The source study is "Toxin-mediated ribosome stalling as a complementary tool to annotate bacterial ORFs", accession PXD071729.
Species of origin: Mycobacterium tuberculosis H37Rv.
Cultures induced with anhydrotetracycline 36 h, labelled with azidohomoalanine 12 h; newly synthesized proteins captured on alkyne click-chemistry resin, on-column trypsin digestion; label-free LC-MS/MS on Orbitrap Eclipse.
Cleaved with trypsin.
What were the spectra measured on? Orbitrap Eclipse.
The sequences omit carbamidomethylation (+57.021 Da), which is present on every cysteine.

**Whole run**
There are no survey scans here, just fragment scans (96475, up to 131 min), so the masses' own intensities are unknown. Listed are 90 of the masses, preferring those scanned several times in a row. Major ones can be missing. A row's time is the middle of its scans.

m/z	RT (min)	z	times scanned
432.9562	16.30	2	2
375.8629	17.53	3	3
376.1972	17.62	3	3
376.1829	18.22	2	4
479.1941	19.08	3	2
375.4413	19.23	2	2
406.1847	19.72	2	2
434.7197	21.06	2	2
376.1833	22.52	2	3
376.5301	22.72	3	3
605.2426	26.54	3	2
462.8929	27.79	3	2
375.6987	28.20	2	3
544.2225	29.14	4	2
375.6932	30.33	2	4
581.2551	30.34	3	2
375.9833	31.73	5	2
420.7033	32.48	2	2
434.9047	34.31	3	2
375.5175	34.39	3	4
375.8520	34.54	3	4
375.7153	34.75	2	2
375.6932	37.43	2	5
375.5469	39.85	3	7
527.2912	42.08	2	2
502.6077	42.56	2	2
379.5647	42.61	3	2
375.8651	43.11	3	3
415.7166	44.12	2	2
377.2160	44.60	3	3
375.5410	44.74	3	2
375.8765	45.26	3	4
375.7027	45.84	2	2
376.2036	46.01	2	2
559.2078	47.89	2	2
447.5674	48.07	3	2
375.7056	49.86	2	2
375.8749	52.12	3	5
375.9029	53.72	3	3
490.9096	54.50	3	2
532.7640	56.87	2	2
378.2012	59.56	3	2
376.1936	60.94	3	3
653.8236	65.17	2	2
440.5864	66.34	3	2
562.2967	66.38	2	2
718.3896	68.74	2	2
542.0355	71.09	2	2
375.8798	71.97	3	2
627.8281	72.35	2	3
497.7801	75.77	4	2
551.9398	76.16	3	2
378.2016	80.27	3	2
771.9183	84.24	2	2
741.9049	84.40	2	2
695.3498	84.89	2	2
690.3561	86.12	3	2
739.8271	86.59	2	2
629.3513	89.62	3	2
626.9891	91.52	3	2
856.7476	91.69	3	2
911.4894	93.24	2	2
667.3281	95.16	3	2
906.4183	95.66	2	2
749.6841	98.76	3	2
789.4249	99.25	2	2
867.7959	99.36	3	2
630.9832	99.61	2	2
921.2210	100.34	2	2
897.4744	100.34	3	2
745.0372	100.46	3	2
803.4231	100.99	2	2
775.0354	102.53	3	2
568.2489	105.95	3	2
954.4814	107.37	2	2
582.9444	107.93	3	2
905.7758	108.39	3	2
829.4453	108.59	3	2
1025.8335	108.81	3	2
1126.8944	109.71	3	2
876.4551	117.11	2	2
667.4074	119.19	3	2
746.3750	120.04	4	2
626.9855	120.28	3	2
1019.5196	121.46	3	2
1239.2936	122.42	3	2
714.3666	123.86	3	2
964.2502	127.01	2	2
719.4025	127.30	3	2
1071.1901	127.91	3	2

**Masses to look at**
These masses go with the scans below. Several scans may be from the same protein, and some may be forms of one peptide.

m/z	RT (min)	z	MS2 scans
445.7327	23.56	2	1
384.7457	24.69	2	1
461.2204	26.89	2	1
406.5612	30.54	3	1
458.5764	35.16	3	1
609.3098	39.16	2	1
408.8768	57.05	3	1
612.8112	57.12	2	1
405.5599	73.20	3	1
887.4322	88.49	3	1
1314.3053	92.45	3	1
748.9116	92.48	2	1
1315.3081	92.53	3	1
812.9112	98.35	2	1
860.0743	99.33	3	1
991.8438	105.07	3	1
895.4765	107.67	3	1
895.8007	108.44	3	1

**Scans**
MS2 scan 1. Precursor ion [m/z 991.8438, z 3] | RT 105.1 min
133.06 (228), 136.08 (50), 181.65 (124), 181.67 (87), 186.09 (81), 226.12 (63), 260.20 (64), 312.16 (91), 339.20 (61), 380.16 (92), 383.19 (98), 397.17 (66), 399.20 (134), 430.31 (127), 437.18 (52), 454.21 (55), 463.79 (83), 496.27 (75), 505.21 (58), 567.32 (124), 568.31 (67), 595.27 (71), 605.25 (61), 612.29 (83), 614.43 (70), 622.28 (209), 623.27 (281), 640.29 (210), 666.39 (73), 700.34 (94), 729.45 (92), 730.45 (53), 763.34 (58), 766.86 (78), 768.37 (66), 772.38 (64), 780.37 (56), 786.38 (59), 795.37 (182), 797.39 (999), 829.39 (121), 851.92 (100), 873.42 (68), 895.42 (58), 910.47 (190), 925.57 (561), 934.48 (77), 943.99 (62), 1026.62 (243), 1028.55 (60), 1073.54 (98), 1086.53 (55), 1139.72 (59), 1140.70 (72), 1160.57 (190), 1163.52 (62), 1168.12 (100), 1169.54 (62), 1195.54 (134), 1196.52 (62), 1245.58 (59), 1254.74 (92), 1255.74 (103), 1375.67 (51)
First choice: GPNGAGWPQLGQNEQGQDLTPVDAIAVIK (prob. 90%)
Source protein: Uncharacterized protein Rv3766 (Rv3766, O69731)
What each peak is:
133.06 228 ?
136.08 50 ?
181.65 124 ?
181.67 87 ?
186.09 81 internal GAG
226.12 63 ?
260.20 64 y(2)
312.16 91 internal PVD
339.20 61 internal PQL
380.16 92 b(5)-NH3
383.19 98 internal PVDA
397.17 66 ?
399.20 134 ?
430.31 127 y(4)
437.18 52 b(6)-NH3
454.21 55 ?
463.79 83 ?
496.27 75 ?
505.21 58 ?
567.32 124 internal PVDAIA
568.31 67 ?
595.27 71 ?
605.25 61 ?
612.29 83 a(7)
614.43 70 y(6)
622.28 209 b(7)-H2O
623.27 281 b(7)-NH3
640.29 210 b(7)
666.39 73 ?
700.34 94 ?
729.45 92 y(7)
730.45 53 ?
763.34 58 ?
766.86 78 ?
768.37 66 ?
772.38 64 ?
780.37 56 ?
786.38 59 ?
795.37 182 ?
797.39 999 ?
829.39 121 ?
851.92 100 ?
873.42 68 ?
895.42 58 ?
910.47 190 ?
925.57 561 y(9)
934.48 77 ?
943.99 62 ?
1026.62 243 y(10)
1028.55 60 ?
1073.54 98 ?
1086.53 55 ?
1139.72 59 y(11)
1140.70 72 ?
1160.57 190 ?
1163.52 62 ?
1168.12 100 ?
1169.54 62 ?
1195.54 134 ?
1196.52 62 ?
1245.58 59 ?
1254.74 92 y(12)
1255.74 103 y(12) isotope
1375.67 51 ?

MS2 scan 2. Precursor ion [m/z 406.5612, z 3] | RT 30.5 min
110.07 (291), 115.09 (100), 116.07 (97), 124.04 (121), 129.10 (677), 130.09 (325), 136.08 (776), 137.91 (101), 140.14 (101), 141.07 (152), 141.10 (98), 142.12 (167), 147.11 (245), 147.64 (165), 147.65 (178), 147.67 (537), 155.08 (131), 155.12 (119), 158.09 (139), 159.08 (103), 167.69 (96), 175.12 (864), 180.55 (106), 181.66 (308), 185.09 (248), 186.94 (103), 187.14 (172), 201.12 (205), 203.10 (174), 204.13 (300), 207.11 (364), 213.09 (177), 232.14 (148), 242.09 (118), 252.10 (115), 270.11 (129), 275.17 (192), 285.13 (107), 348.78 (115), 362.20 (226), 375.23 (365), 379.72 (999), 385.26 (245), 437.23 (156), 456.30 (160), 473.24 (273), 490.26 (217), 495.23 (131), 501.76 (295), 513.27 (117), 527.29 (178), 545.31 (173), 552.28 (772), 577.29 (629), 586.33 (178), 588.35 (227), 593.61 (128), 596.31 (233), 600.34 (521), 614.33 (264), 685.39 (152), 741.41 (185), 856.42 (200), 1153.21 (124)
First choice: LGRGETLQSAGK via the M+1 peak (prob. 99%)
Source protein: Glycerol-3-phosphate dehydrogenase [NAD(P)+] 2 (gpsA2, P9WN77)
What each peak is:
110.07 291 ?
115.09 100 ?
116.07 97 ?
124.04 121 ?
129.10 677 y(1)-H2O
130.09 325 y(1)-NH3
136.08 776 ?
137.91 101 ?
140.14 101 ?
141.07 152 ?
141.10 98 ?
142.12 167 ?
147.11 245 y(1)
147.64 165 ?
147.65 178 ?
147.67 537 ?
155.08 131 ?
155.12 119 ?
158.09 139 ?
159.08 103 ?
167.69 96 ?
175.12 864 ?
180.55 106 ?
181.66 308 ?
185.09 248 ?
186.94 103 ?
187.14 172 ?
201.12 205 ?
203.10 174 ?
204.13 300 y(2)
207.11 364 ?
213.09 177 ?
232.14 148 ?
242.09 118 ?
252.10 115 ?
270.11 129 ?
275.17 192 y(3)
285.13 107 ?
348.78 115 ?
362.20 226 y(4)
375.23 365 ?
379.72 999 ?
385.26 245 ?
437.23 156 ?
456.30 160 ?
473.24 273 y(5)-NH3
490.26 217 y(5)
495.23 131 ?
501.76 295 ?
513.27 117 b(5)
527.29 178 ?
545.31 173 ?
552.28 772 ?
577.29 629 ?
586.33 178 a(6)
588.35 227 ?
593.61 128 ?
596.31 233 b(6)-H2O
600.34 521 ?
614.33 264 b(6)
685.39 152 ?
741.41 185 ?
856.42 200 ?
1153.21 124 ?

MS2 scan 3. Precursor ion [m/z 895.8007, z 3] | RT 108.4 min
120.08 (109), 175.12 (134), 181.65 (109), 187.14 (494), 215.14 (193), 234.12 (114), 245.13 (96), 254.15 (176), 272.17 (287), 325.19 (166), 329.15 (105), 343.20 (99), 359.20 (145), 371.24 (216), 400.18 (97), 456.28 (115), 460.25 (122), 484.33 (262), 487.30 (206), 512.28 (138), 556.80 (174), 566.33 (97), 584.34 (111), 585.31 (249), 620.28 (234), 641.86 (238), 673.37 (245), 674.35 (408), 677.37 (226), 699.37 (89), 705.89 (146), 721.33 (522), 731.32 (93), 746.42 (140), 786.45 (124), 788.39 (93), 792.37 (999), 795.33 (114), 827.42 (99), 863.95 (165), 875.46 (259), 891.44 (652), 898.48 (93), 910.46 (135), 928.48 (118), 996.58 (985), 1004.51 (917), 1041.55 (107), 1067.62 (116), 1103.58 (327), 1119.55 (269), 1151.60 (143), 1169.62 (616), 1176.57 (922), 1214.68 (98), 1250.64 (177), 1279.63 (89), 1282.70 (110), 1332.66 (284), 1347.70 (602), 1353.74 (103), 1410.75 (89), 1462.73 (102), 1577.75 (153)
First choice: LGTALGAN[Deamidated]GATLAGLAGVGDLVATCTSPR (prob. 98%)
Source protein: Glycerol-3-phosphate dehydrogenase [NAD(P)+] 2 (gpsA2, P9WN77)
What each peak is:
120.08 109 ?
175.12 134 y(1)
181.65 109 ?
187.14 494 internal TL-CO
215.14 193 internal TL
234.12 114 ?
245.13 96 ?
254.15 176 b(3)-H2O
272.17 287 y(2)
325.19 166 b(4)-H2O
329.15 105 internal GVGD
343.20 99 b(4)
359.20 145 y(3)
371.24 216 ?
400.18 97 ?
456.28 115 b(5)
460.25 122 y(4)
484.33 262 ?
487.30 206 ?
512.28 138 ?
556.80 174 ?
566.33 97 b(7)-H2O
584.34 111 b(7)
585.31 249 ?
620.28 234 y(5)
641.86 238 ?
673.37 245 ?
674.35 408 ?
677.37 226 ?
699.37 89 b(8)
705.89 146 ?
721.33 522 y(6)
731.32 93 ?
746.42 140 ?
786.45 124 ?
788.39 93 ?
792.37 999 y(7)
795.33 114 ?
827.42 99 b(10)
863.95 165 ?
875.46 259 ?
891.44 652 y(8)
898.48 93 ?
910.46 135 b(11)-H2O
928.48 118 b(11)
996.58 985 ?
1004.51 917 ?
1041.55 107 b(12)
1067.62 116 ?
1103.58 327 ?
1119.55 269 y(10)
1151.60 143 b(14)-H2O
1169.62 616 b(14)
1176.57 922 y(11)
1214.68 98 ?
1250.64 177 ?
1279.63 89 ?
1282.70 110 b(15)
1332.66 284 y(13)
1347.70 602 ?
1353.74 103 b(16)
1410.75 89 ?
1462.73 102 ?
1577.75 153 ?

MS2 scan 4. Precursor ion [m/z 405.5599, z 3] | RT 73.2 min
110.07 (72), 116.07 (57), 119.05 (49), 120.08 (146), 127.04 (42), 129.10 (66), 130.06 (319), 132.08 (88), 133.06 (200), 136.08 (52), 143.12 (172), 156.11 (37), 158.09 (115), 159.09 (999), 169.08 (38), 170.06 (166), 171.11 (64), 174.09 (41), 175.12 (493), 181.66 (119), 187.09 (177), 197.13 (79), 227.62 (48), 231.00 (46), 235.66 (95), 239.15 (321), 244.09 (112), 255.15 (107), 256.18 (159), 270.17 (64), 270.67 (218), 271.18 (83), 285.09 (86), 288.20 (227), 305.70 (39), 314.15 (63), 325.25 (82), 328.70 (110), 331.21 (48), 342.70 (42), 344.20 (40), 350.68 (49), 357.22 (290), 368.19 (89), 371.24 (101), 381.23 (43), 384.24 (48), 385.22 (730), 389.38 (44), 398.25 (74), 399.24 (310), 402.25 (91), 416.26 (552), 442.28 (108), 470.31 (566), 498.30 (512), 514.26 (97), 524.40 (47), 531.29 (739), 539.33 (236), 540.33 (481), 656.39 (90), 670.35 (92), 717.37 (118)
First choice: VREIWDQLR (prob. 99%)
Source protein: Uncharacterized protein Rv3766 (Rv3766, O69731)
What each peak is:
110.07 72 ?
116.07 57 ?
119.05 49 ?
120.08 146 b(2)-NH3^2
127.04 42 ?
129.10 66 ?
130.06 319 ?
132.08 88 ?
133.06 200 ?
136.08 52 ?
143.12 172 ?
156.11 37 ?
158.09 115 y(1)-NH3
159.09 999 Imm-W
169.08 38 ?
170.06 166 ?
171.11 64 ?
174.09 41 ?
175.12 493 y(1)
181.66 119 ?
187.09 177 ?
197.13 79 ?
227.62 48 ?
231.00 46 ?
235.66 95 ?
239.15 321 b(2)-NH3
244.09 112 internal DQ
255.15 107 ?
256.18 159 b(2)
270.17 64 ?
270.67 218 ?
271.18 83 y(2)-NH3
285.09 86 ?
288.20 227 y(2)
305.70 39 ?
314.15 63 ?
325.25 82 ?
328.70 110 ?
331.21 48 ?
342.70 42 b(5)^2
344.20 40 ?
350.68 49 y(5)-NH3^2
357.22 290 a(3)
368.19 89 b(3)-NH3
371.24 101 ?
381.23 43 ?
384.24 48 ?
385.22 730 b(3)
389.38 44 ?
398.25 74 y(3)-H2O
399.24 310 y(3)-NH3
402.25 91 ?
416.26 552 y(3)
442.28 108 ?
470.31 566 a(4)
498.30 512 b(4)
514.26 97 y(4)-NH3
524.40 47 ?
531.29 739 y(4)
539.33 236 ?
540.33 481 ?
656.39 90 ?
670.35 92 ?
717.37 118 y(5)

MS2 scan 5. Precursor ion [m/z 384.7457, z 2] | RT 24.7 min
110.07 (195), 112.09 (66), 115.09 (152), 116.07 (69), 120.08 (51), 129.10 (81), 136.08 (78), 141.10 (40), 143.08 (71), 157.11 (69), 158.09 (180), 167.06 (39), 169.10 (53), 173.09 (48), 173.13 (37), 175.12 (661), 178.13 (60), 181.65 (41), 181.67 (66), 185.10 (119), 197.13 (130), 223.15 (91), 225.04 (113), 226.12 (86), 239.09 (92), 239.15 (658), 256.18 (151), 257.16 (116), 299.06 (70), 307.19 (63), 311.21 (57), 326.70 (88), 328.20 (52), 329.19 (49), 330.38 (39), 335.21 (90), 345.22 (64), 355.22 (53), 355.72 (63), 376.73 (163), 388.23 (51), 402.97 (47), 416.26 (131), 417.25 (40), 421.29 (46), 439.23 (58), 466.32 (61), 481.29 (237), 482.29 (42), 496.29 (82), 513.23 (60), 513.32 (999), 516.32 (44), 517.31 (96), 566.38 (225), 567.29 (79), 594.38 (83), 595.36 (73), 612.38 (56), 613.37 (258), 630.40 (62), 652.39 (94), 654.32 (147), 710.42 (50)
First choice: VRPAGLR (prob. 99%)
Source protein: Uncharacterized protein Rv3766 (Rv3766, O69731)
What each peak is:
110.07 195 ?
112.09 66 Imm-R-NH3
115.09 152 ?
116.07 69 ?
120.08 51 ?
129.10 81 ?
136.08 78 ?
141.10 40 internal PA-CO
143.08 71 ?
157.11 69 y(1)-H2O
158.09 180 y(1)-NH3
167.06 39 ?
169.10 53 internal PA
173.09 48 ?
173.13 37 ?
175.12 661 y(1)
178.13 60 ?
181.65 41 ?
181.67 66 ?
185.10 119 ?
197.13 130 ?
223.15 91 ?
225.04 113 ?
226.12 86 internal PAG
239.09 92 ?
239.15 658 b(2)-NH3
256.18 151 b(2)
257.16 116 y(5)^2
299.06 70 ?
307.19 63 ?
311.21 57 ?
326.70 88 y(6)-NH3^2
328.20 52 y(3)-NH3
329.19 49 ?
330.38 39 ?
335.21 90 y(6)^2
345.22 64 y(3)
355.22 53 ?
355.72 63 ?
376.73 163 ?
388.23 51 ?
402.97 47 ?
416.26 131 y(4)
417.25 40 ?
421.29 46 ?
439.23 58 ?
466.32 61 ?
481.29 237 b(5)
482.29 42 ?
496.29 82 y(5)-NH3
513.23 60 ?
513.32 999 y(5)
516.32 44 ?
517.31 96 ?
566.38 225 a(6)
567.29 79 ?
594.38 83 b(6)
595.36 73 ?
612.38 56 ?
613.37 258 ?
630.40 62 ?
652.39 94 y(6)-NH3
654.32 147 ?
710.42 50 ?

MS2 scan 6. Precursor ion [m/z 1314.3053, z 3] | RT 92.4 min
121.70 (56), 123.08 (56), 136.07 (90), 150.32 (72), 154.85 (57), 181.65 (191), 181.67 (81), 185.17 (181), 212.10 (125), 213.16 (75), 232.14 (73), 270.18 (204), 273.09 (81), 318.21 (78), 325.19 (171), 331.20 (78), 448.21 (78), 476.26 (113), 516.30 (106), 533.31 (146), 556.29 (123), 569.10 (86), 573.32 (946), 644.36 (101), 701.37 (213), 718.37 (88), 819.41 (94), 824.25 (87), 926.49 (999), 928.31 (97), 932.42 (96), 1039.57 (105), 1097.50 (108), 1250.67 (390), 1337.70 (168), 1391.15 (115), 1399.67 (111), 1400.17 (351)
First choice: VIGAGYGSNPNLPGQVAHQYTDGSGYSPNLPQGAPPFGR (prob. 90%)
Source protein: Uncharacterized protein Rv3766 (Rv3766, O69731)
What each peak is:
121.70 56 ?
123.08 56 ?
136.07 90 Imm-Y
150.32 72 ?
154.85 57 ?
181.65 191 ?
181.67 81 ?
185.17 181 a(2)
212.10 125 internal NP
213.16 75 b(2)
232.14 73 y(2)
270.18 204 b(3)
273.09 81 ?
318.21 78 ?
325.19 171 internal PNL
331.20 78 ?
448.21 78 ?
476.26 113 y(4)
516.30 106 ?
533.31 146 ?
556.29 123 y(5)-NH3
569.10 86 ?
573.32 946 y(5)
644.36 101 y(6)
701.37 213 y(7)
718.37 88 ?
819.41 94 b(9)
824.25 87 ?
926.49 999 y(9)
928.31 97 ?
932.42 96 ?
1039.57 105 y(10)
1097.50 108 ?
1250.67 390 y(12)
1337.70 168 y(13)
1391.15 115 y(27)-NH3^2
1399.67 111 y(27)^2
1400.17 351 y(27)^2 isotope

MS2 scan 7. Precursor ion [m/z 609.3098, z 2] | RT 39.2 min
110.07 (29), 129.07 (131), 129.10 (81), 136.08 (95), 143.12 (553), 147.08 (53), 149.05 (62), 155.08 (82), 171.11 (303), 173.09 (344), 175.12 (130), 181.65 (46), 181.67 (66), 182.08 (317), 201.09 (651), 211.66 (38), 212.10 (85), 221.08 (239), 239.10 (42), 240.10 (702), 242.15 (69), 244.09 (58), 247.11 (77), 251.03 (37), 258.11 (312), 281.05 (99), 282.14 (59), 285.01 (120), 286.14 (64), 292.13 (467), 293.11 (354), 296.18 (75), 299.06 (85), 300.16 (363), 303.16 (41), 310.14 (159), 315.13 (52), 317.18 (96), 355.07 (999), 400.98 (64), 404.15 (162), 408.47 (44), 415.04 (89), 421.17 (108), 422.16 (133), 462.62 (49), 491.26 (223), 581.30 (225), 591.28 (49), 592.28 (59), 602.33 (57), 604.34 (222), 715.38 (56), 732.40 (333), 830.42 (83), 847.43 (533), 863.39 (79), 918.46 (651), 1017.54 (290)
First choice: AEVADQINTTR (prob. 99%)
Source protein: Glycerol-3-phosphate dehydrogenase [NAD(P)+] 2 (gpsA2, P9WN77)
What each peak is:
110.07 29 ?
129.07 131 ?
129.10 81 ?
136.08 95 ?
143.12 553 ?
147.08 53 ?
149.05 62 ?
155.08 82 ?
171.11 303 ?
173.09 344 a(2)
175.12 130 y(1)
181.65 46 ?
181.67 66 ?
182.08 317 ?
201.09 651 b(2)
211.66 38 ?
212.10 85 ?
221.08 239 ?
239.10 42 ?
240.10 702 ?
242.15 69 ?
244.09 58 ?
247.11 77 ?
251.03 37 ?
258.11 312 ?
281.05 99 ?
282.14 59 b(3)-H2O
285.01 120 ?
286.14 64 ?
292.13 467 ?
293.11 354 ?
296.18 75 ?
299.06 85 ?
300.16 363 b(3)
303.16 41 ?
310.14 159 ?
315.13 52 internal ADQ
317.18 96 ?
355.07 999 ?
400.98 64 ?
404.15 162 ?
408.47 44 ?
415.04 89 ?
421.17 108 ?
422.16 133 ?
462.62 49 ?
491.26 223 y(4)
581.30 225 ?
591.28 49 ?
592.28 59 ?
602.33 57 ?
604.34 222 y(5)
715.38 56 y(6)-NH3
732.40 333 y(6)
830.42 83 ?
847.43 533 y(7)
863.39 79 ?
918.46 651 y(8)
1017.54 290 y(9)

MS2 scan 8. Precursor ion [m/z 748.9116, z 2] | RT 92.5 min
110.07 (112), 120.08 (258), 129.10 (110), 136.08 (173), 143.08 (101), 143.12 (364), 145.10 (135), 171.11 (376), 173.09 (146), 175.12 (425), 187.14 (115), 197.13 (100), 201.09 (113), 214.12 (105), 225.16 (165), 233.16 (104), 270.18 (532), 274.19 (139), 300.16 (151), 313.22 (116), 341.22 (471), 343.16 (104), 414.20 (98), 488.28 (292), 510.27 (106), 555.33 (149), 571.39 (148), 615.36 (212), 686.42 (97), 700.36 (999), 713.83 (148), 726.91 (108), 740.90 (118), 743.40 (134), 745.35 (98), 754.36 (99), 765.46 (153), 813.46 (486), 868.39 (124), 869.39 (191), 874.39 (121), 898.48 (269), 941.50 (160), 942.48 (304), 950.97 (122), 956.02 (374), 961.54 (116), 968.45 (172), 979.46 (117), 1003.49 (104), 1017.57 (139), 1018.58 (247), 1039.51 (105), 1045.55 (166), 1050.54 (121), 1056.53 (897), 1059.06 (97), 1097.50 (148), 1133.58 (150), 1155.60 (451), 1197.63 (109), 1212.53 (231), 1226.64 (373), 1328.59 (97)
First choice: not identified
Some peaks fit a peptide that may have been co-isolated: GIVAVNELPDLAER [z=2] - b(2) 171.11, y(1) 175.12, b(3) 270.18, b(4) 341.22, y(4) 488.28, y(6) 700.36, y(8) 942.48, y(9) 1056.53, y(10) 1155.60, y(11) 1226.64

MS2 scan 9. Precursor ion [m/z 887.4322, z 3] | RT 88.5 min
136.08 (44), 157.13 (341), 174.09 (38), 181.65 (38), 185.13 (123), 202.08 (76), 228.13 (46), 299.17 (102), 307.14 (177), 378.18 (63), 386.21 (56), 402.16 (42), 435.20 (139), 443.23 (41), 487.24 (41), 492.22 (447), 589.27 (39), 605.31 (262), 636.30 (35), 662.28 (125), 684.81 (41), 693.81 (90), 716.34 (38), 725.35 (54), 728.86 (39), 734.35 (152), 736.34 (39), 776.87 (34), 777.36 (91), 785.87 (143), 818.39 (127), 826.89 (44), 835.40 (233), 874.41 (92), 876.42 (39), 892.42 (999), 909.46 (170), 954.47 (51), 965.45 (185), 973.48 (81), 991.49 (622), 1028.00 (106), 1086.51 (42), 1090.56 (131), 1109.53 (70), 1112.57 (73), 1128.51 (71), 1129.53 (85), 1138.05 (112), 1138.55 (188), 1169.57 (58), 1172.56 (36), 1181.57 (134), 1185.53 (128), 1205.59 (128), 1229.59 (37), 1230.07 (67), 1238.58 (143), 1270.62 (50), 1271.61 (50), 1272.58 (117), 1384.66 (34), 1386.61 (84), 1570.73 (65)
First choice: ALNSGYFRPYTNADVVGTEIGGACK (prob. 99%)
Source protein: Glycerol-3-phosphate dehydrogenase [NAD(P)+] 2 (gpsA2, P9WN77)
What each peak is:
136.08 44 Imm-Y
157.13 341 a(2)
174.09 38 internal NS-CO
181.65 38 ?
185.13 123 b(2)
202.08 76 internal NS
228.13 46 internal LN
299.17 102 b(3)
307.14 177 y(2)
378.18 63 y(3)
386.21 56 b(4)
402.16 42 internal TNAD
435.20 139 y(4)
443.23 41 b(5)
487.24 41 y(10)-H2O^2
492.22 447 y(5)
589.27 39 b(6)-NH3
605.31 262 y(6)
636.30 35 ?
662.28 125 internal PYTNAD
684.81 41 ?
693.81 90 ?
716.34 38 y(7)-H2O
725.35 54 ?
728.86 39 ?
734.35 152 y(7)
736.34 39 b(7)-NH3
776.87 34 b(14)-H2O^2
777.36 91 b(14)-NH3^2
785.87 143 b(14)^2
818.39 127 ?
826.89 44 b(15)-NH3^2
835.40 233 y(8)
874.41 92 y(9)-H2O
876.42 39 y(17)^2
892.42 999 y(9)
909.46 170 b(8)
954.47 51 y(18)^2
965.45 185 ?
973.48 81 y(10)-H2O
991.49 622 y(10)
1028.00 106 y(19)^2
1086.51 42 ?
1090.56 131 y(11)
1109.53 70 y(20)^2
1112.57 73 ?
1128.51 71 ?
1129.53 85 y(21)-NH3^2
1138.05 112 y(21)^2
1138.55 188 y(21)^2 isotope
1169.57 58 b(10)
1172.56 36 y(22)-H2O^2
1181.57 134 y(22)^2
1185.53 128 ?
1205.59 128 y(12)
1229.59 37 y(23)-H2O^2
1230.07 67 y(23)-NH3^2
1238.58 143 y(23)^2
1270.62 50 b(11)
1271.61 50 ?
1272.58 117 ?
1384.66 34 b(12)
1386.61 84 ?
1570.73 65 b(14)

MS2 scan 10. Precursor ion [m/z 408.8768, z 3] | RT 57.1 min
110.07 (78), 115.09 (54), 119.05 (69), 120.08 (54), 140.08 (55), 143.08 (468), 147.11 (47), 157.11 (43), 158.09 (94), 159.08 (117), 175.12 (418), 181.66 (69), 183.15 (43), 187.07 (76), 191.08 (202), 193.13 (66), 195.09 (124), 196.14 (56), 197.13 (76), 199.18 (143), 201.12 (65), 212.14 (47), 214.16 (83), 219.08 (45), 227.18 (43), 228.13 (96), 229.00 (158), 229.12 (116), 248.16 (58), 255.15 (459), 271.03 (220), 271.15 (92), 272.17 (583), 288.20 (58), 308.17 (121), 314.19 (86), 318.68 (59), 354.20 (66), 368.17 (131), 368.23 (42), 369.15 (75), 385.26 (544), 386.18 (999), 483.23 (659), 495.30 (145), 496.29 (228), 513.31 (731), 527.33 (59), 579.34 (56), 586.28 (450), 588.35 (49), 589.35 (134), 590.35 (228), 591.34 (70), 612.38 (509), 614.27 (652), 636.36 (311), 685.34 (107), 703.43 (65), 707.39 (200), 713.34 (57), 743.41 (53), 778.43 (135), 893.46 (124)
First choice: SMIDAAGGLHPR (prob. 95%) / SMIDAAGGHLPR (prob. 5%)
The order of two neighbouring residues is in doubt.
Source protein: Uncharacterized protein Rv3766 (Rv3766, O69731)
What each peak is under the best match:
110.07 78 Imm-H
115.09 54 ?
119.05 69 ?
120.08 54 ?
140.08 55 ?
143.08 468 ?
147.11 47 ?
157.11 43 y(1)-H2O
158.09 94 y(1)-NH3
159.08 117 ?
175.12 418 y(1)
181.66 69 ?
183.15 43 ?
187.07 76 ?
191.08 202 a(2)
193.13 66 ?
195.09 124 ?
196.14 56 ?
197.13 76 ?
199.18 143 ?
201.12 65 ?
212.14 47 ?
214.16 83 ?
219.08 45 b(2)
227.18 43 ?
228.13 96 internal GGL
229.00 158 ?
229.12 116 ?
248.16 58 ?
255.15 459 y(2)-NH3
271.03 220 ?
271.15 92 ?
272.17 583 y(2)
288.20 58 ?
308.17 121 internal GLH
314.19 86 ?
318.68 59 y(6)^2
354.20 66 y(7)^2
368.17 131 ?
368.23 42 ?
369.15 75 ?
385.26 544 ?
386.18 999 ?
483.23 659 ?
495.30 145 ?
496.29 228 ?
513.31 731 ?
527.33 59 ?
579.34 56 y(5)
586.28 450 ?
588.35 49 ?
589.35 134 ?
590.35 228 ?
591.34 70 ?
612.38 509 ?
614.27 652 ?
636.36 311 y(6)
685.34 107 ?
703.43 65 ?
707.39 200 y(7)
713.34 57 ?
743.41 53 ?
778.43 135 y(8)
893.46 124 y(9)
Likely also present: RNDPMVQIPR [z=3] - b(2) 271.15, y(3) 385.26, b(3) 386.18, b(4) 483.23, y(4) 513.31, y(5) 612.38, b(5) 614.27, b(6) 713.34

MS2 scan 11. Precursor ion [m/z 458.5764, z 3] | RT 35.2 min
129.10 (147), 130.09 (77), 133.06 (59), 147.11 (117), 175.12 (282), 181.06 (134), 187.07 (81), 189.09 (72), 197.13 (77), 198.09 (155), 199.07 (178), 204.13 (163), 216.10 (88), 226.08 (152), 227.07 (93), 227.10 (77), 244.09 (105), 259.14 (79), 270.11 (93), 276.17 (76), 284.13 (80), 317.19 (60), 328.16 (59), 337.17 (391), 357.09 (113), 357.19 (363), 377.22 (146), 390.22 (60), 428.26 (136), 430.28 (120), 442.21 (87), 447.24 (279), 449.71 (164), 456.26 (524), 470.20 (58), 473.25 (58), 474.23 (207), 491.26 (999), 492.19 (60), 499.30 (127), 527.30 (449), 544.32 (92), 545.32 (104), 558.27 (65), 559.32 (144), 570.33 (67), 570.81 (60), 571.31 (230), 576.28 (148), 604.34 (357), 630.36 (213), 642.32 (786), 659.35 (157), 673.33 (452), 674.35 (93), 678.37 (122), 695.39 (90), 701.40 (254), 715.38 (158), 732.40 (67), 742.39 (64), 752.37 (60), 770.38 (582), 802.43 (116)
Compared with scan 7, this peptide measures about 156.10 Da heavier. The peaks in common include scan 7's y(1), y(4), y(5) and y(6). Moved by the same mass: scan 7's b(2) to 357.19 (b(3) here), b(3) to 456.26 (b(4) here).
First choice: RAEVADQINTTR (prob. 99%)
Source protein: Glycerol-3-phosphate dehydrogenase [NAD(P)+] 2 (gpsA2, P9WN77)
What each peak is:
129.10 147 ?
130.09 77 ?
133.06 59 ?
147.11 117 ?
175.12 282 y(1)
181.06 134 ?
187.07 81 internal AD
189.09 72 ?
197.13 77 ?
198.09 155 internal NT-H2O
199.07 178 ?
204.13 163 ?
216.10 88 internal NT
226.08 152 ?
227.07 93 ?
227.10 77 ?
244.09 105 ?
259.14 79 y(2)-NH3
270.11 93 ?
276.17 76 y(2)
284.13 80 ?
317.19 60 ?
328.16 59 ?
337.17 391 ?
357.09 113 ?
357.19 363 b(3)
377.22 146 y(3)
390.22 60 ?
428.26 136 a(4)
430.28 120 ?
442.21 87 ?
447.24 279 ?
449.71 164 ?
456.26 524 b(4)
470.20 58 ?
473.25 58 y(4)-H2O
474.23 207 y(4)-NH3
491.26 999 y(4)
492.19 60 ?
499.30 127 a(5)
527.30 449 b(5)
544.32 92 ?
545.32 104 ?
558.27 65 ?
559.32 144 ?
570.33 67 ?
570.81 60 ?
571.31 230 ?
576.28 148 ?
604.34 357 y(5)
630.36 213 ?
642.32 786 b(6)
659.35 157 ?
673.33 452 ?
674.35 93 ?
678.37 122 ?
695.39 90 ?
701.40 254 ?
715.38 158 y(6)-NH3
732.40 67 y(6)
742.39 64 a(7)
752.37 60 b(7)-H2O
770.38 582 b(7)
802.43 116 ?
Likely also present: QDPEGWGK [z=2] - y(1) 147.11, y(2) 204.13, b(2) 244.09, y(3) 390.22, y(4) 447.24, y(5) 576.28, y(6) 673.33

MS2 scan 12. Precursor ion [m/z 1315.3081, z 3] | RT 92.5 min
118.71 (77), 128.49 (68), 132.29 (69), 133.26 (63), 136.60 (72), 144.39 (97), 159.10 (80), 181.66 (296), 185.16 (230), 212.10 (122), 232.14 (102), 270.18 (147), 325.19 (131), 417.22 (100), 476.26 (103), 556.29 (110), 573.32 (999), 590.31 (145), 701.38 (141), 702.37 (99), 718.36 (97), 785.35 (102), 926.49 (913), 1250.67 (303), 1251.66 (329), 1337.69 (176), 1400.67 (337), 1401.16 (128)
First choice: VIGAGYGSNPNLPGQVAHQYTDGSGYSPNLPQGAPPFGR via the M+3 peak (prob. 55%)
Source protein: Uncharacterized protein Rv3766 (Rv3766, O69731), if the peptide is right
What each peak is:
118.71 77 ?
128.49 68 ?
132.29 69 ?
133.26 63 ?
136.60 72 ?
144.39 97 ?
159.10 80 ?
181.66 296 ?
185.16 230 a(2)
212.10 122 internal NP
232.14 102 y(2)
270.18 147 b(3)
325.19 131 internal PNL
417.22 100 ?
476.26 103 y(4)
556.29 110 y(5)-NH3
573.32 999 y(5)
590.31 145 internal PGQVAH
701.38 141 y(7)
702.37 99 ?
718.36 97 ?
785.35 102 ?
926.49 913 y(9)
1250.67 303 y(12)
1251.66 329 ?
1337.69 176 y(13)
1400.67 337 ?
1401.16 128 ?

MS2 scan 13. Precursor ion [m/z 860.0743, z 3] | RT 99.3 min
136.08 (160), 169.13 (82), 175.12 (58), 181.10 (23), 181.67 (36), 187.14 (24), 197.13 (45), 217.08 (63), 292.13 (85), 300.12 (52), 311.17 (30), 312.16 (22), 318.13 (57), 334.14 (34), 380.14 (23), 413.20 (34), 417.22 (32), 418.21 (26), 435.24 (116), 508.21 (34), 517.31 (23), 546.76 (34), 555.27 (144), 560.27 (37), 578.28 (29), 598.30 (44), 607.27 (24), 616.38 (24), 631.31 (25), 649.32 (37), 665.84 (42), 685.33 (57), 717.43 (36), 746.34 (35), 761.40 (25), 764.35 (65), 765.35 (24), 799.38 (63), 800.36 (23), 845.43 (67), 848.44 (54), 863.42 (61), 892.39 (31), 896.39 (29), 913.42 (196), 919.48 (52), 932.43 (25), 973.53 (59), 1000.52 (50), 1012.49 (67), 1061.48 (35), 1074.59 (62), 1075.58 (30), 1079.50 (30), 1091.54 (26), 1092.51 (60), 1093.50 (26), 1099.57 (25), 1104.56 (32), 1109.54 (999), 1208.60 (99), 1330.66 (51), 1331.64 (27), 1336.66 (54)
First choice: TDTLFADVSEYQVPVNNSYPYR (prob. 99%)
Source protein: Uncharacterized protein Rv3766 (Rv3766, O69731)
What each peak is:
136.08 160 Imm-Y
169.13 82 internal VP-CO
175.12 58 y(1)
181.10 23 ?
181.67 36 ?
187.14 24 ?
197.13 45 internal VP
217.08 63 b(2)
292.13 85 internal YQ
300.12 52 b(3)-H2O
311.17 30 internal PVN
312.16 22 ?
318.13 57 b(3)
334.14 34 internal FAD
380.14 23 internal SEY
413.20 34 b(4)-H2O
417.22 32 ?
418.21 26 y(3)-NH3
435.24 116 y(3)
508.21 34 internal SEYQ
517.31 23 ?
546.76 34 y(9)-NH3^2
555.27 144 y(9)^2
560.27 37 b(5)-H2O
578.28 29 b(5)
598.30 44 y(4)
607.27 24 ?
616.38 24 ?
631.31 25 b(6)-H2O
649.32 37 b(6)
665.84 42 ?
685.33 57 y(5)
717.43 36 ?
746.34 35 b(7)-H2O
761.40 25 ?
764.35 65 b(7)
765.35 24 ?
799.38 63 y(6)
800.36 23 ?
845.43 67 ?
848.44 54 ?
863.42 61 b(8)
892.39 31 ?
896.39 29 y(7)-NH3
913.42 196 y(7)
919.48 52 ?
932.43 25 b(9)-H2O
973.53 59 ?
1000.52 50 ?
1012.49 67 y(8)
1061.48 35 b(10)-H2O
1074.59 62 ?
1075.58 30 ?
1079.50 30 b(10)
1091.54 26 y(9)-H2O
1092.51 60 y(9)-NH3
1093.50 26 ?
1099.57 25 ?
1104.56 32 ?
1109.54 999 y(9)
1208.60 99 y(10)
1330.66 51 ?
1331.64 27 ?
1336.66 54 y(11)

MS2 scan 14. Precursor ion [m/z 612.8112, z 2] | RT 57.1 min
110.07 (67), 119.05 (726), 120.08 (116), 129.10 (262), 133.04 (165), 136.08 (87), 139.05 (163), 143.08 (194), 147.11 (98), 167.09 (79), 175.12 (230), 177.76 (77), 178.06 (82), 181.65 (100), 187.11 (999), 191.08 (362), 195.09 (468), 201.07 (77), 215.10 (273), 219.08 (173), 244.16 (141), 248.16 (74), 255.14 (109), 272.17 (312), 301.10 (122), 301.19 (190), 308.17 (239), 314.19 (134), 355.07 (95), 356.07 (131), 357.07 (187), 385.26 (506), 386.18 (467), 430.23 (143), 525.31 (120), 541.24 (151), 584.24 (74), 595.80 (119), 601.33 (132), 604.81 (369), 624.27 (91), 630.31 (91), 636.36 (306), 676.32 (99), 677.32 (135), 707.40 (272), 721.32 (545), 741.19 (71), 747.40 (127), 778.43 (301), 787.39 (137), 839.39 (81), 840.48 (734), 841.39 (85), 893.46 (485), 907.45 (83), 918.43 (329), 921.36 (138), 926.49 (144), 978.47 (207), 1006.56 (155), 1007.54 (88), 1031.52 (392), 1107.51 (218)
Same neutral mass as scan 10, at another charge and at about the same time. Recurring here: that scan's b(2), y(1), y(2), y(6), y(7), y(8) and y(9).
First choice: SMIDAAGGLHPR (prob. 99%)
Source protein: Uncharacterized protein Rv3766 (Rv3766, O69731)
What each peak is:
110.07 67 Imm-H
119.05 726 ?
120.08 116 ?
129.10 262 ?
133.04 165 ?
136.08 87 ?
139.05 163 ?
143.08 194 ?
147.11 98 ?
167.09 79 ?
175.12 230 y(1)
177.76 77 ?
178.06 82 ?
181.65 100 ?
187.11 999 ?
191.08 362 a(2)
195.09 468 ?
201.07 77 ?
215.10 273 ?
219.08 173 b(2)
244.16 141 ?
248.16 74 ?
255.14 109 y(2)-NH3
272.17 312 y(2)
301.10 122 ?
301.19 190 ?
308.17 239 ?
314.19 134 ?
355.07 95 ?
356.07 131 ?
357.07 187 ?
385.26 506 ?
386.18 467 ?
430.23 143 ?
525.31 120 ?
541.24 151 ?
584.24 74 ?
595.80 119 ?
601.33 132 ?
604.81 369 ?
624.27 91 ?
630.31 91 ?
636.36 306 y(6)
676.32 99 ?
677.32 135 ?
707.40 272 y(7)
721.32 545 ?
741.19 71 ?
747.40 127 ?
778.43 301 y(8)
787.39 137 ?
839.39 81 ?
840.48 734 ?
841.39 85 ?
893.46 485 y(9)
907.45 83 ?
918.43 329 ?
921.36 138 ?
926.49 144 ?
978.47 207 ?
1006.56 155 ?
1007.54 88 ?
1031.52 392 ?
1107.51 218 ?
Likely also present: GHLMADTDPLR [z=2] - b(2) 195.09, b(3) 308.17, y(3) 385.26, y(5) 601.33, y(7) 787.39, y(8) 918.43, y(9) 1031.52

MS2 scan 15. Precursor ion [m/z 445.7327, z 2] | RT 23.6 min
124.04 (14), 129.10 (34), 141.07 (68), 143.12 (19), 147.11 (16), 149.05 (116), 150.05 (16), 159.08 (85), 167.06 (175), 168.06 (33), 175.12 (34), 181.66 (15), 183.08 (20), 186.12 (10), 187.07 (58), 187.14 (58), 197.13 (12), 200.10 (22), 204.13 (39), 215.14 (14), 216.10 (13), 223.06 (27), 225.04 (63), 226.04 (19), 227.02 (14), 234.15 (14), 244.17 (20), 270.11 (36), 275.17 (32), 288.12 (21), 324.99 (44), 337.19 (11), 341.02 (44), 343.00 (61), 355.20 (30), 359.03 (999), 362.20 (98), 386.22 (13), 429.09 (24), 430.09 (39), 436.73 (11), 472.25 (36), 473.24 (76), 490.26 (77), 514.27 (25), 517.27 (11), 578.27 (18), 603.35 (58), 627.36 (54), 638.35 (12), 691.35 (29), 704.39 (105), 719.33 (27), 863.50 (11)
First choice: GETLQSAGK (prob. 99%)
Source protein: Glycerol-3-phosphate dehydrogenase [NAD(P)+] 2 (gpsA2, P9WN77)
What each peak is:
124.04 14 ?
129.10 34 y(1)-H2O
141.07 68 ?
143.12 19 ?
147.11 16 y(1)
149.05 116 ?
150.05 16 ?
159.08 85 a(2)
167.06 175 ?
168.06 33 ?
175.12 34 ?
181.66 15 ?
183.08 20 ?
186.12 10 y(2)-H2O
187.07 58 b(2)
187.14 58 ?
197.13 12 ?
200.10 22 ?
204.13 39 y(2)
215.14 14 ?
216.10 13 internal SAG
223.06 27 ?
225.04 63 ?
226.04 19 ?
227.02 14 ?
234.15 14 ?
244.17 20 ?
270.11 36 b(3)-H2O
275.17 32 y(3)
288.12 21 b(3)
324.99 44 ?
337.19 11 ?
341.02 44 ?
343.00 61 ?
355.20 30 ?
359.03 999 ?
362.20 98 y(4)
386.22 13 ?
429.09 24 ?
430.09 39 ?
436.73 11 p-H2O^2
472.25 36 y(5)-H2O
473.24 76 y(5)-NH3
490.26 77 y(5)
514.27 25 ?
517.27 11 ?
578.27 18 ?
603.35 58 y(6)
627.36 54 ?
638.35 12 ?
691.35 29 ?
704.39 105 y(7)
719.33 27 ?
863.50 11 ?

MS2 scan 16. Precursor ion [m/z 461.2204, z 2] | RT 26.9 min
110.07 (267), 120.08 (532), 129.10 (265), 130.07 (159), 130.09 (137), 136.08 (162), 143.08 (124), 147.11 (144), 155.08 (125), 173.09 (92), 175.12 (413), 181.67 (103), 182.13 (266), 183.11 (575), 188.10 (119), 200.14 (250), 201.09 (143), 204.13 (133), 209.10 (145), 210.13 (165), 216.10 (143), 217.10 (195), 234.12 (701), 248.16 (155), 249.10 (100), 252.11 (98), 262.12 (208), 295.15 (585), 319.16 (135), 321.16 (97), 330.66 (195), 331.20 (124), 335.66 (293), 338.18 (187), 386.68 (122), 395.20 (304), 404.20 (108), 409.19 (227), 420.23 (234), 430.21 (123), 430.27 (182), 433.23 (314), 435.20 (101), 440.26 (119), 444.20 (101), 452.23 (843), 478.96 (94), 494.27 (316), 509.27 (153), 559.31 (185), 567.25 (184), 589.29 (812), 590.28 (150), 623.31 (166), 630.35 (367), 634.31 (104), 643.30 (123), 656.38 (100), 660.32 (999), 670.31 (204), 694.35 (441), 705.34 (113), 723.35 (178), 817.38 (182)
First choice: NFAHNYR (prob. 99%)
Source protein: Uncharacterized protein Rv3766 (Rv3766, O69731)
What each peak is:
110.07 267 Imm-H
120.08 532 Imm-F
129.10 265 ?
130.07 159 ?
130.09 137 ?
136.08 162 Imm-Y
143.08 124 ?
147.11 144 ?
155.08 125 ?
173.09 92 ?
175.12 413 y(1)
181.67 103 ?
182.13 266 ?
183.11 575 ?
188.10 119 ?
200.14 250 ?
201.09 143 ?
204.13 133 ?
209.10 145 internal AH
210.13 165 ?
216.10 143 ?
217.10 195 ?
234.12 701 a(2)
248.16 155 ?
249.10 100 ?
252.11 98 internal HN
262.12 208 b(2)
295.15 585 y(4)^2
319.16 135 ?
321.16 97 y(2)-NH3
330.66 195 y(5)^2
331.20 124 ?
335.66 293 ?
338.18 187 y(2)
386.68 122 ?
395.20 304 ?
404.20 108 y(6)^2
409.19 227 ?
420.23 234 ?
430.21 123 ?
430.27 182 ?
433.23 314 ?
435.20 101 y(3)-NH3
440.26 119 ?
444.20 101 ?
452.23 843 y(3)
478.96 94 ?
494.27 316 ?
509.27 153 ?
559.31 185 ?
567.25 184 ?
589.29 812 y(4)
590.28 150 ?
623.31 166 ?
630.35 367 ?
634.31 104 ?
643.30 123 y(5)-NH3
656.38 100 ?
660.32 999 y(5)
670.31 204 ?
694.35 441 ?
705.34 113 ?
723.35 178 ?
817.38 182 ?
Likely also present: QVAEVM[Oxidation]TK [z=2] - y(1) 147.11, y(2) 248.16, y(3) 395.20, y(4) 494.27, y(5) 623.31, y(6) 694.35

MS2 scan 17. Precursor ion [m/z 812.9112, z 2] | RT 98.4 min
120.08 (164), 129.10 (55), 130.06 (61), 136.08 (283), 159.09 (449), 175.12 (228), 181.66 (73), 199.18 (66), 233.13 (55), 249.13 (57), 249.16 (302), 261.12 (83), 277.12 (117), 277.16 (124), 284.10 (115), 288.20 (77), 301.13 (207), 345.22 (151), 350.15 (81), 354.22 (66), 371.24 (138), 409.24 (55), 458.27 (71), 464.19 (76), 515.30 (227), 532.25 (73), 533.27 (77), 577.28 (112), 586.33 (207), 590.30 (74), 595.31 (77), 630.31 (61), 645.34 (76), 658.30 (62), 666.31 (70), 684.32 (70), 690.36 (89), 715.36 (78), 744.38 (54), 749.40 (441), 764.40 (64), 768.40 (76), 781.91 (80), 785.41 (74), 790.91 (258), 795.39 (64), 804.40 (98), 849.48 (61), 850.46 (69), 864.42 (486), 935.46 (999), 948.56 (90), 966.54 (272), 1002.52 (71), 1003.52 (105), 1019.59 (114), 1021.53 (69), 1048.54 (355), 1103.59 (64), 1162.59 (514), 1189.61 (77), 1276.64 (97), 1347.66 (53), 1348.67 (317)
First choice: LYWNLADYAGSPVR (prob. 99%)
Source protein: Uncharacterized protein Rv3766 (Rv3766, O69731)
What each peak is:
120.08 164 ?
129.10 55 ?
130.06 61 ?
136.08 283 Imm-Y
159.09 449 Imm-W
175.12 228 y(1)
181.66 73 ?
199.18 66 ?
233.13 55 ?
249.13 57 ?
249.16 302 a(2)
261.12 83 ?
277.12 117 ?
277.16 124 b(2)
284.10 115 ?
288.20 77 ?
301.13 207 internal WN
345.22 151 ?
350.15 81 internal YW
354.22 66 y(3)-NH3
371.24 138 y(3)
409.24 55 ?
458.27 71 y(4)
464.19 76 internal YWN
515.30 227 y(5)
532.25 73 ?
533.27 77 ?
577.28 112 b(4)
586.33 207 y(6)
590.30 74 ?
595.31 77 ?
630.31 61 ?
645.34 76 ?
658.30 62 ?
666.31 70 ?
684.32 70 ?
690.36 89 b(5)
715.36 78 ?
744.38 54 b(6)-NH3
749.40 441 y(7)
764.40 64 ?
768.40 76 ?
781.91 80 ?
785.41 74 ?
790.91 258 ?
795.39 64 ?
804.40 98 p-NH3^2
849.48 61 ?
850.46 69 ?
864.42 486 y(8)
935.46 999 y(9)
948.56 90 ?
966.54 272 ?
1002.52 71 ?
1003.52 105 ?
1019.59 114 ?
1021.53 69 ?
1048.54 355 y(10)
1103.59 64 ?
1162.59 514 y(11)
1189.61 77 ?
1276.64 97 ?
1347.66 53 ?
1348.67 317 y(12)

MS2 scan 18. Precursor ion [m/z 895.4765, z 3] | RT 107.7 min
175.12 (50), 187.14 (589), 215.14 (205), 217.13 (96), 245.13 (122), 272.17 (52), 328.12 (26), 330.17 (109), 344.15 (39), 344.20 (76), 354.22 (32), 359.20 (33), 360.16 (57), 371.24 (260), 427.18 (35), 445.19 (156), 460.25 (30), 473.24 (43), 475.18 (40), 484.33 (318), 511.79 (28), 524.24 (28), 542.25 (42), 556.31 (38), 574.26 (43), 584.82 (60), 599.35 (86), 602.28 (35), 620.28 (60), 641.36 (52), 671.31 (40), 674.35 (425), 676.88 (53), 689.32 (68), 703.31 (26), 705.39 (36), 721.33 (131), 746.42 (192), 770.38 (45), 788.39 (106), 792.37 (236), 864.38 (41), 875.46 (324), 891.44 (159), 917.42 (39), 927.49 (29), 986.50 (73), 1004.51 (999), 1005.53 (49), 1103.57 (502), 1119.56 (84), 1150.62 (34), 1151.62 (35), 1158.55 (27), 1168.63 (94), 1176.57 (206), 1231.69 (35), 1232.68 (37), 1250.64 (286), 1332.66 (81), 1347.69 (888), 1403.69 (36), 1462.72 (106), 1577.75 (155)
Compared with scan 3, the neutral mass is about 0.97 Da lighter. Shared peaks include that scan's y(3), y(4), y(5), y(6), y(7), y(8), y(11) and y(13). Moved by the same mass: that scan's b(11) to 927.49, b(14) to 1168.63.
First choice: LGTALGANGATLAGLAGVGDLVATCTSPR (prob. 98%)
Source protein: Glycerol-3-phosphate dehydrogenase [NAD(P)+] 2 (gpsA2, P9WN77)
What each peak is:
175.12 50 y(1)
187.14 589 ?
215.14 205 ?
217.13 96 ?
245.13 122 ?
272.17 52 y(2)
328.12 26 ?
330.17 109 ?
344.15 39 ?
344.20 76 ?
354.22 32 ?
359.20 33 y(3)
360.16 57 ?
371.24 260 ?
427.18 35 ?
445.19 156 ?
460.25 30 y(4)
473.24 43 ?
475.18 40 ?
484.33 318 ?
511.79 28 ?
524.24 28 ?
542.25 42 ?
556.31 38 ?
574.26 43 ?
584.82 60 ?
599.35 86 ?
602.28 35 ?
620.28 60 y(5)
641.36 52 ?
671.31 40 ?
674.35 425 ?
676.88 53 ?
689.32 68 ?
703.31 26 ?
705.39 36 ?
721.33 131 y(6)
746.42 192 ?
770.38 45 ?
788.39 106 ?
792.37 236 y(7)
864.38 41 ?
875.46 324 ?
891.44 159 y(8)
917.42 39 ?
927.49 29 b(11)
986.50 73 ?
1004.51 999 ?
1005.53 49 ?
1103.57 502 ?
1119.56 84 ?
1150.62 34 b(14)-H2O
1151.62 35 b(14)-NH3
1158.55 27 y(11)-H2O
1168.63 94 b(14)
1176.57 206 y(11)
1231.69 35 ?
1232.68 37 ?
1250.64 286 ?
1332.66 81 y(13)
1347.69 888 ?
1403.69 36 y(14)
1462.72 106 ?
1577.75 155 ?
Likely also present: TLDDPFVEEFDLPVR [z=2] - b(2) 215.14, b(3) 330.17, y(3) 371.24, b(4) 445.19, y(4) 484.33, b(5) 542.25, y(5) 599.35, b(6) 689.32, y(6) 746.42, b(7) 788.39, y(7) 875.46, b(8) 917.42, y(8) 1004.51, y(9) 1103.57, y(10) 1250.64, y(11) 1347.69, y(12) 1462.72, y(13) 1577.75

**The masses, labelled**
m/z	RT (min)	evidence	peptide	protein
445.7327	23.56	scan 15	GETLQSAGK	gpsA2
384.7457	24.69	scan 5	VRPAGLR	Rv3766
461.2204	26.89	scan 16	NFAHNYR	Rv3766
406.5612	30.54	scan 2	LGRGETLQSAGK via the M+1 peak	gpsA2
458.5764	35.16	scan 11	RAEVADQINTTR	gpsA2
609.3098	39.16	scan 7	AEVADQINTTR	gpsA2
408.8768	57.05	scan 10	SMIDAAGGLHPR	Rv3766
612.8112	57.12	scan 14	SMIDAAGGLHPR	Rv3766
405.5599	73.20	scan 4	VREIWDQLR	Rv3766
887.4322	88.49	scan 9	ALNSGYFRPYTNADVVGTEIGGACK	gpsA2
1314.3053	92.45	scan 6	VIGAGYGSNPNLPGQVAHQYTDGSGYSPNLPQGAPPFGR	Rv3766
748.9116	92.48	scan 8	no label	-
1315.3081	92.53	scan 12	VIGAGYGSNPNLPGQVAHQYTDGSGYSPNLPQGAPPFGR via the M+3 peak (uncertain)	Rv3766, if the peptide is right
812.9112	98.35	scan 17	LYWNLADYAGSPVR	Rv3766
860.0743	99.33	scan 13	TDTLFADVSEYQVPVNNSYPYR	Rv3766
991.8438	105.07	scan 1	GPNGAGWPQLGQNEQGQDLTPVDAIAVIK	Rv3766
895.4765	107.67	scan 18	LGTALGANGATLAGLAGVGDLVATCTSPR	gpsA2
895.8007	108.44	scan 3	LGTALGAN[Deamidated]GATLAGLAGVGDLVATCTSPR	gpsA2

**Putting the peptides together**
- Scans 1, 4, 5, 6, 10, 13, 14, 16 and 17: 8 peptides of Uncharacterized protein Rv3766 (Rv3766, O69731). These scans cover residues 2-23, 38-44, 77-88, 112-125, 141-186 and 228-265 of its 274 residues. Scan 12 may belong here too.
- Scans 2, 3, 7, 9, 11, 15 and 18: 6 peptides of Glycerol-3-phosphate dehydrogenase [NAD(P)+] 2 (gpsA2, P9WN77). These scans cover residues 37-48, 171-195, 229-257 and 267-278 of its 334 residues.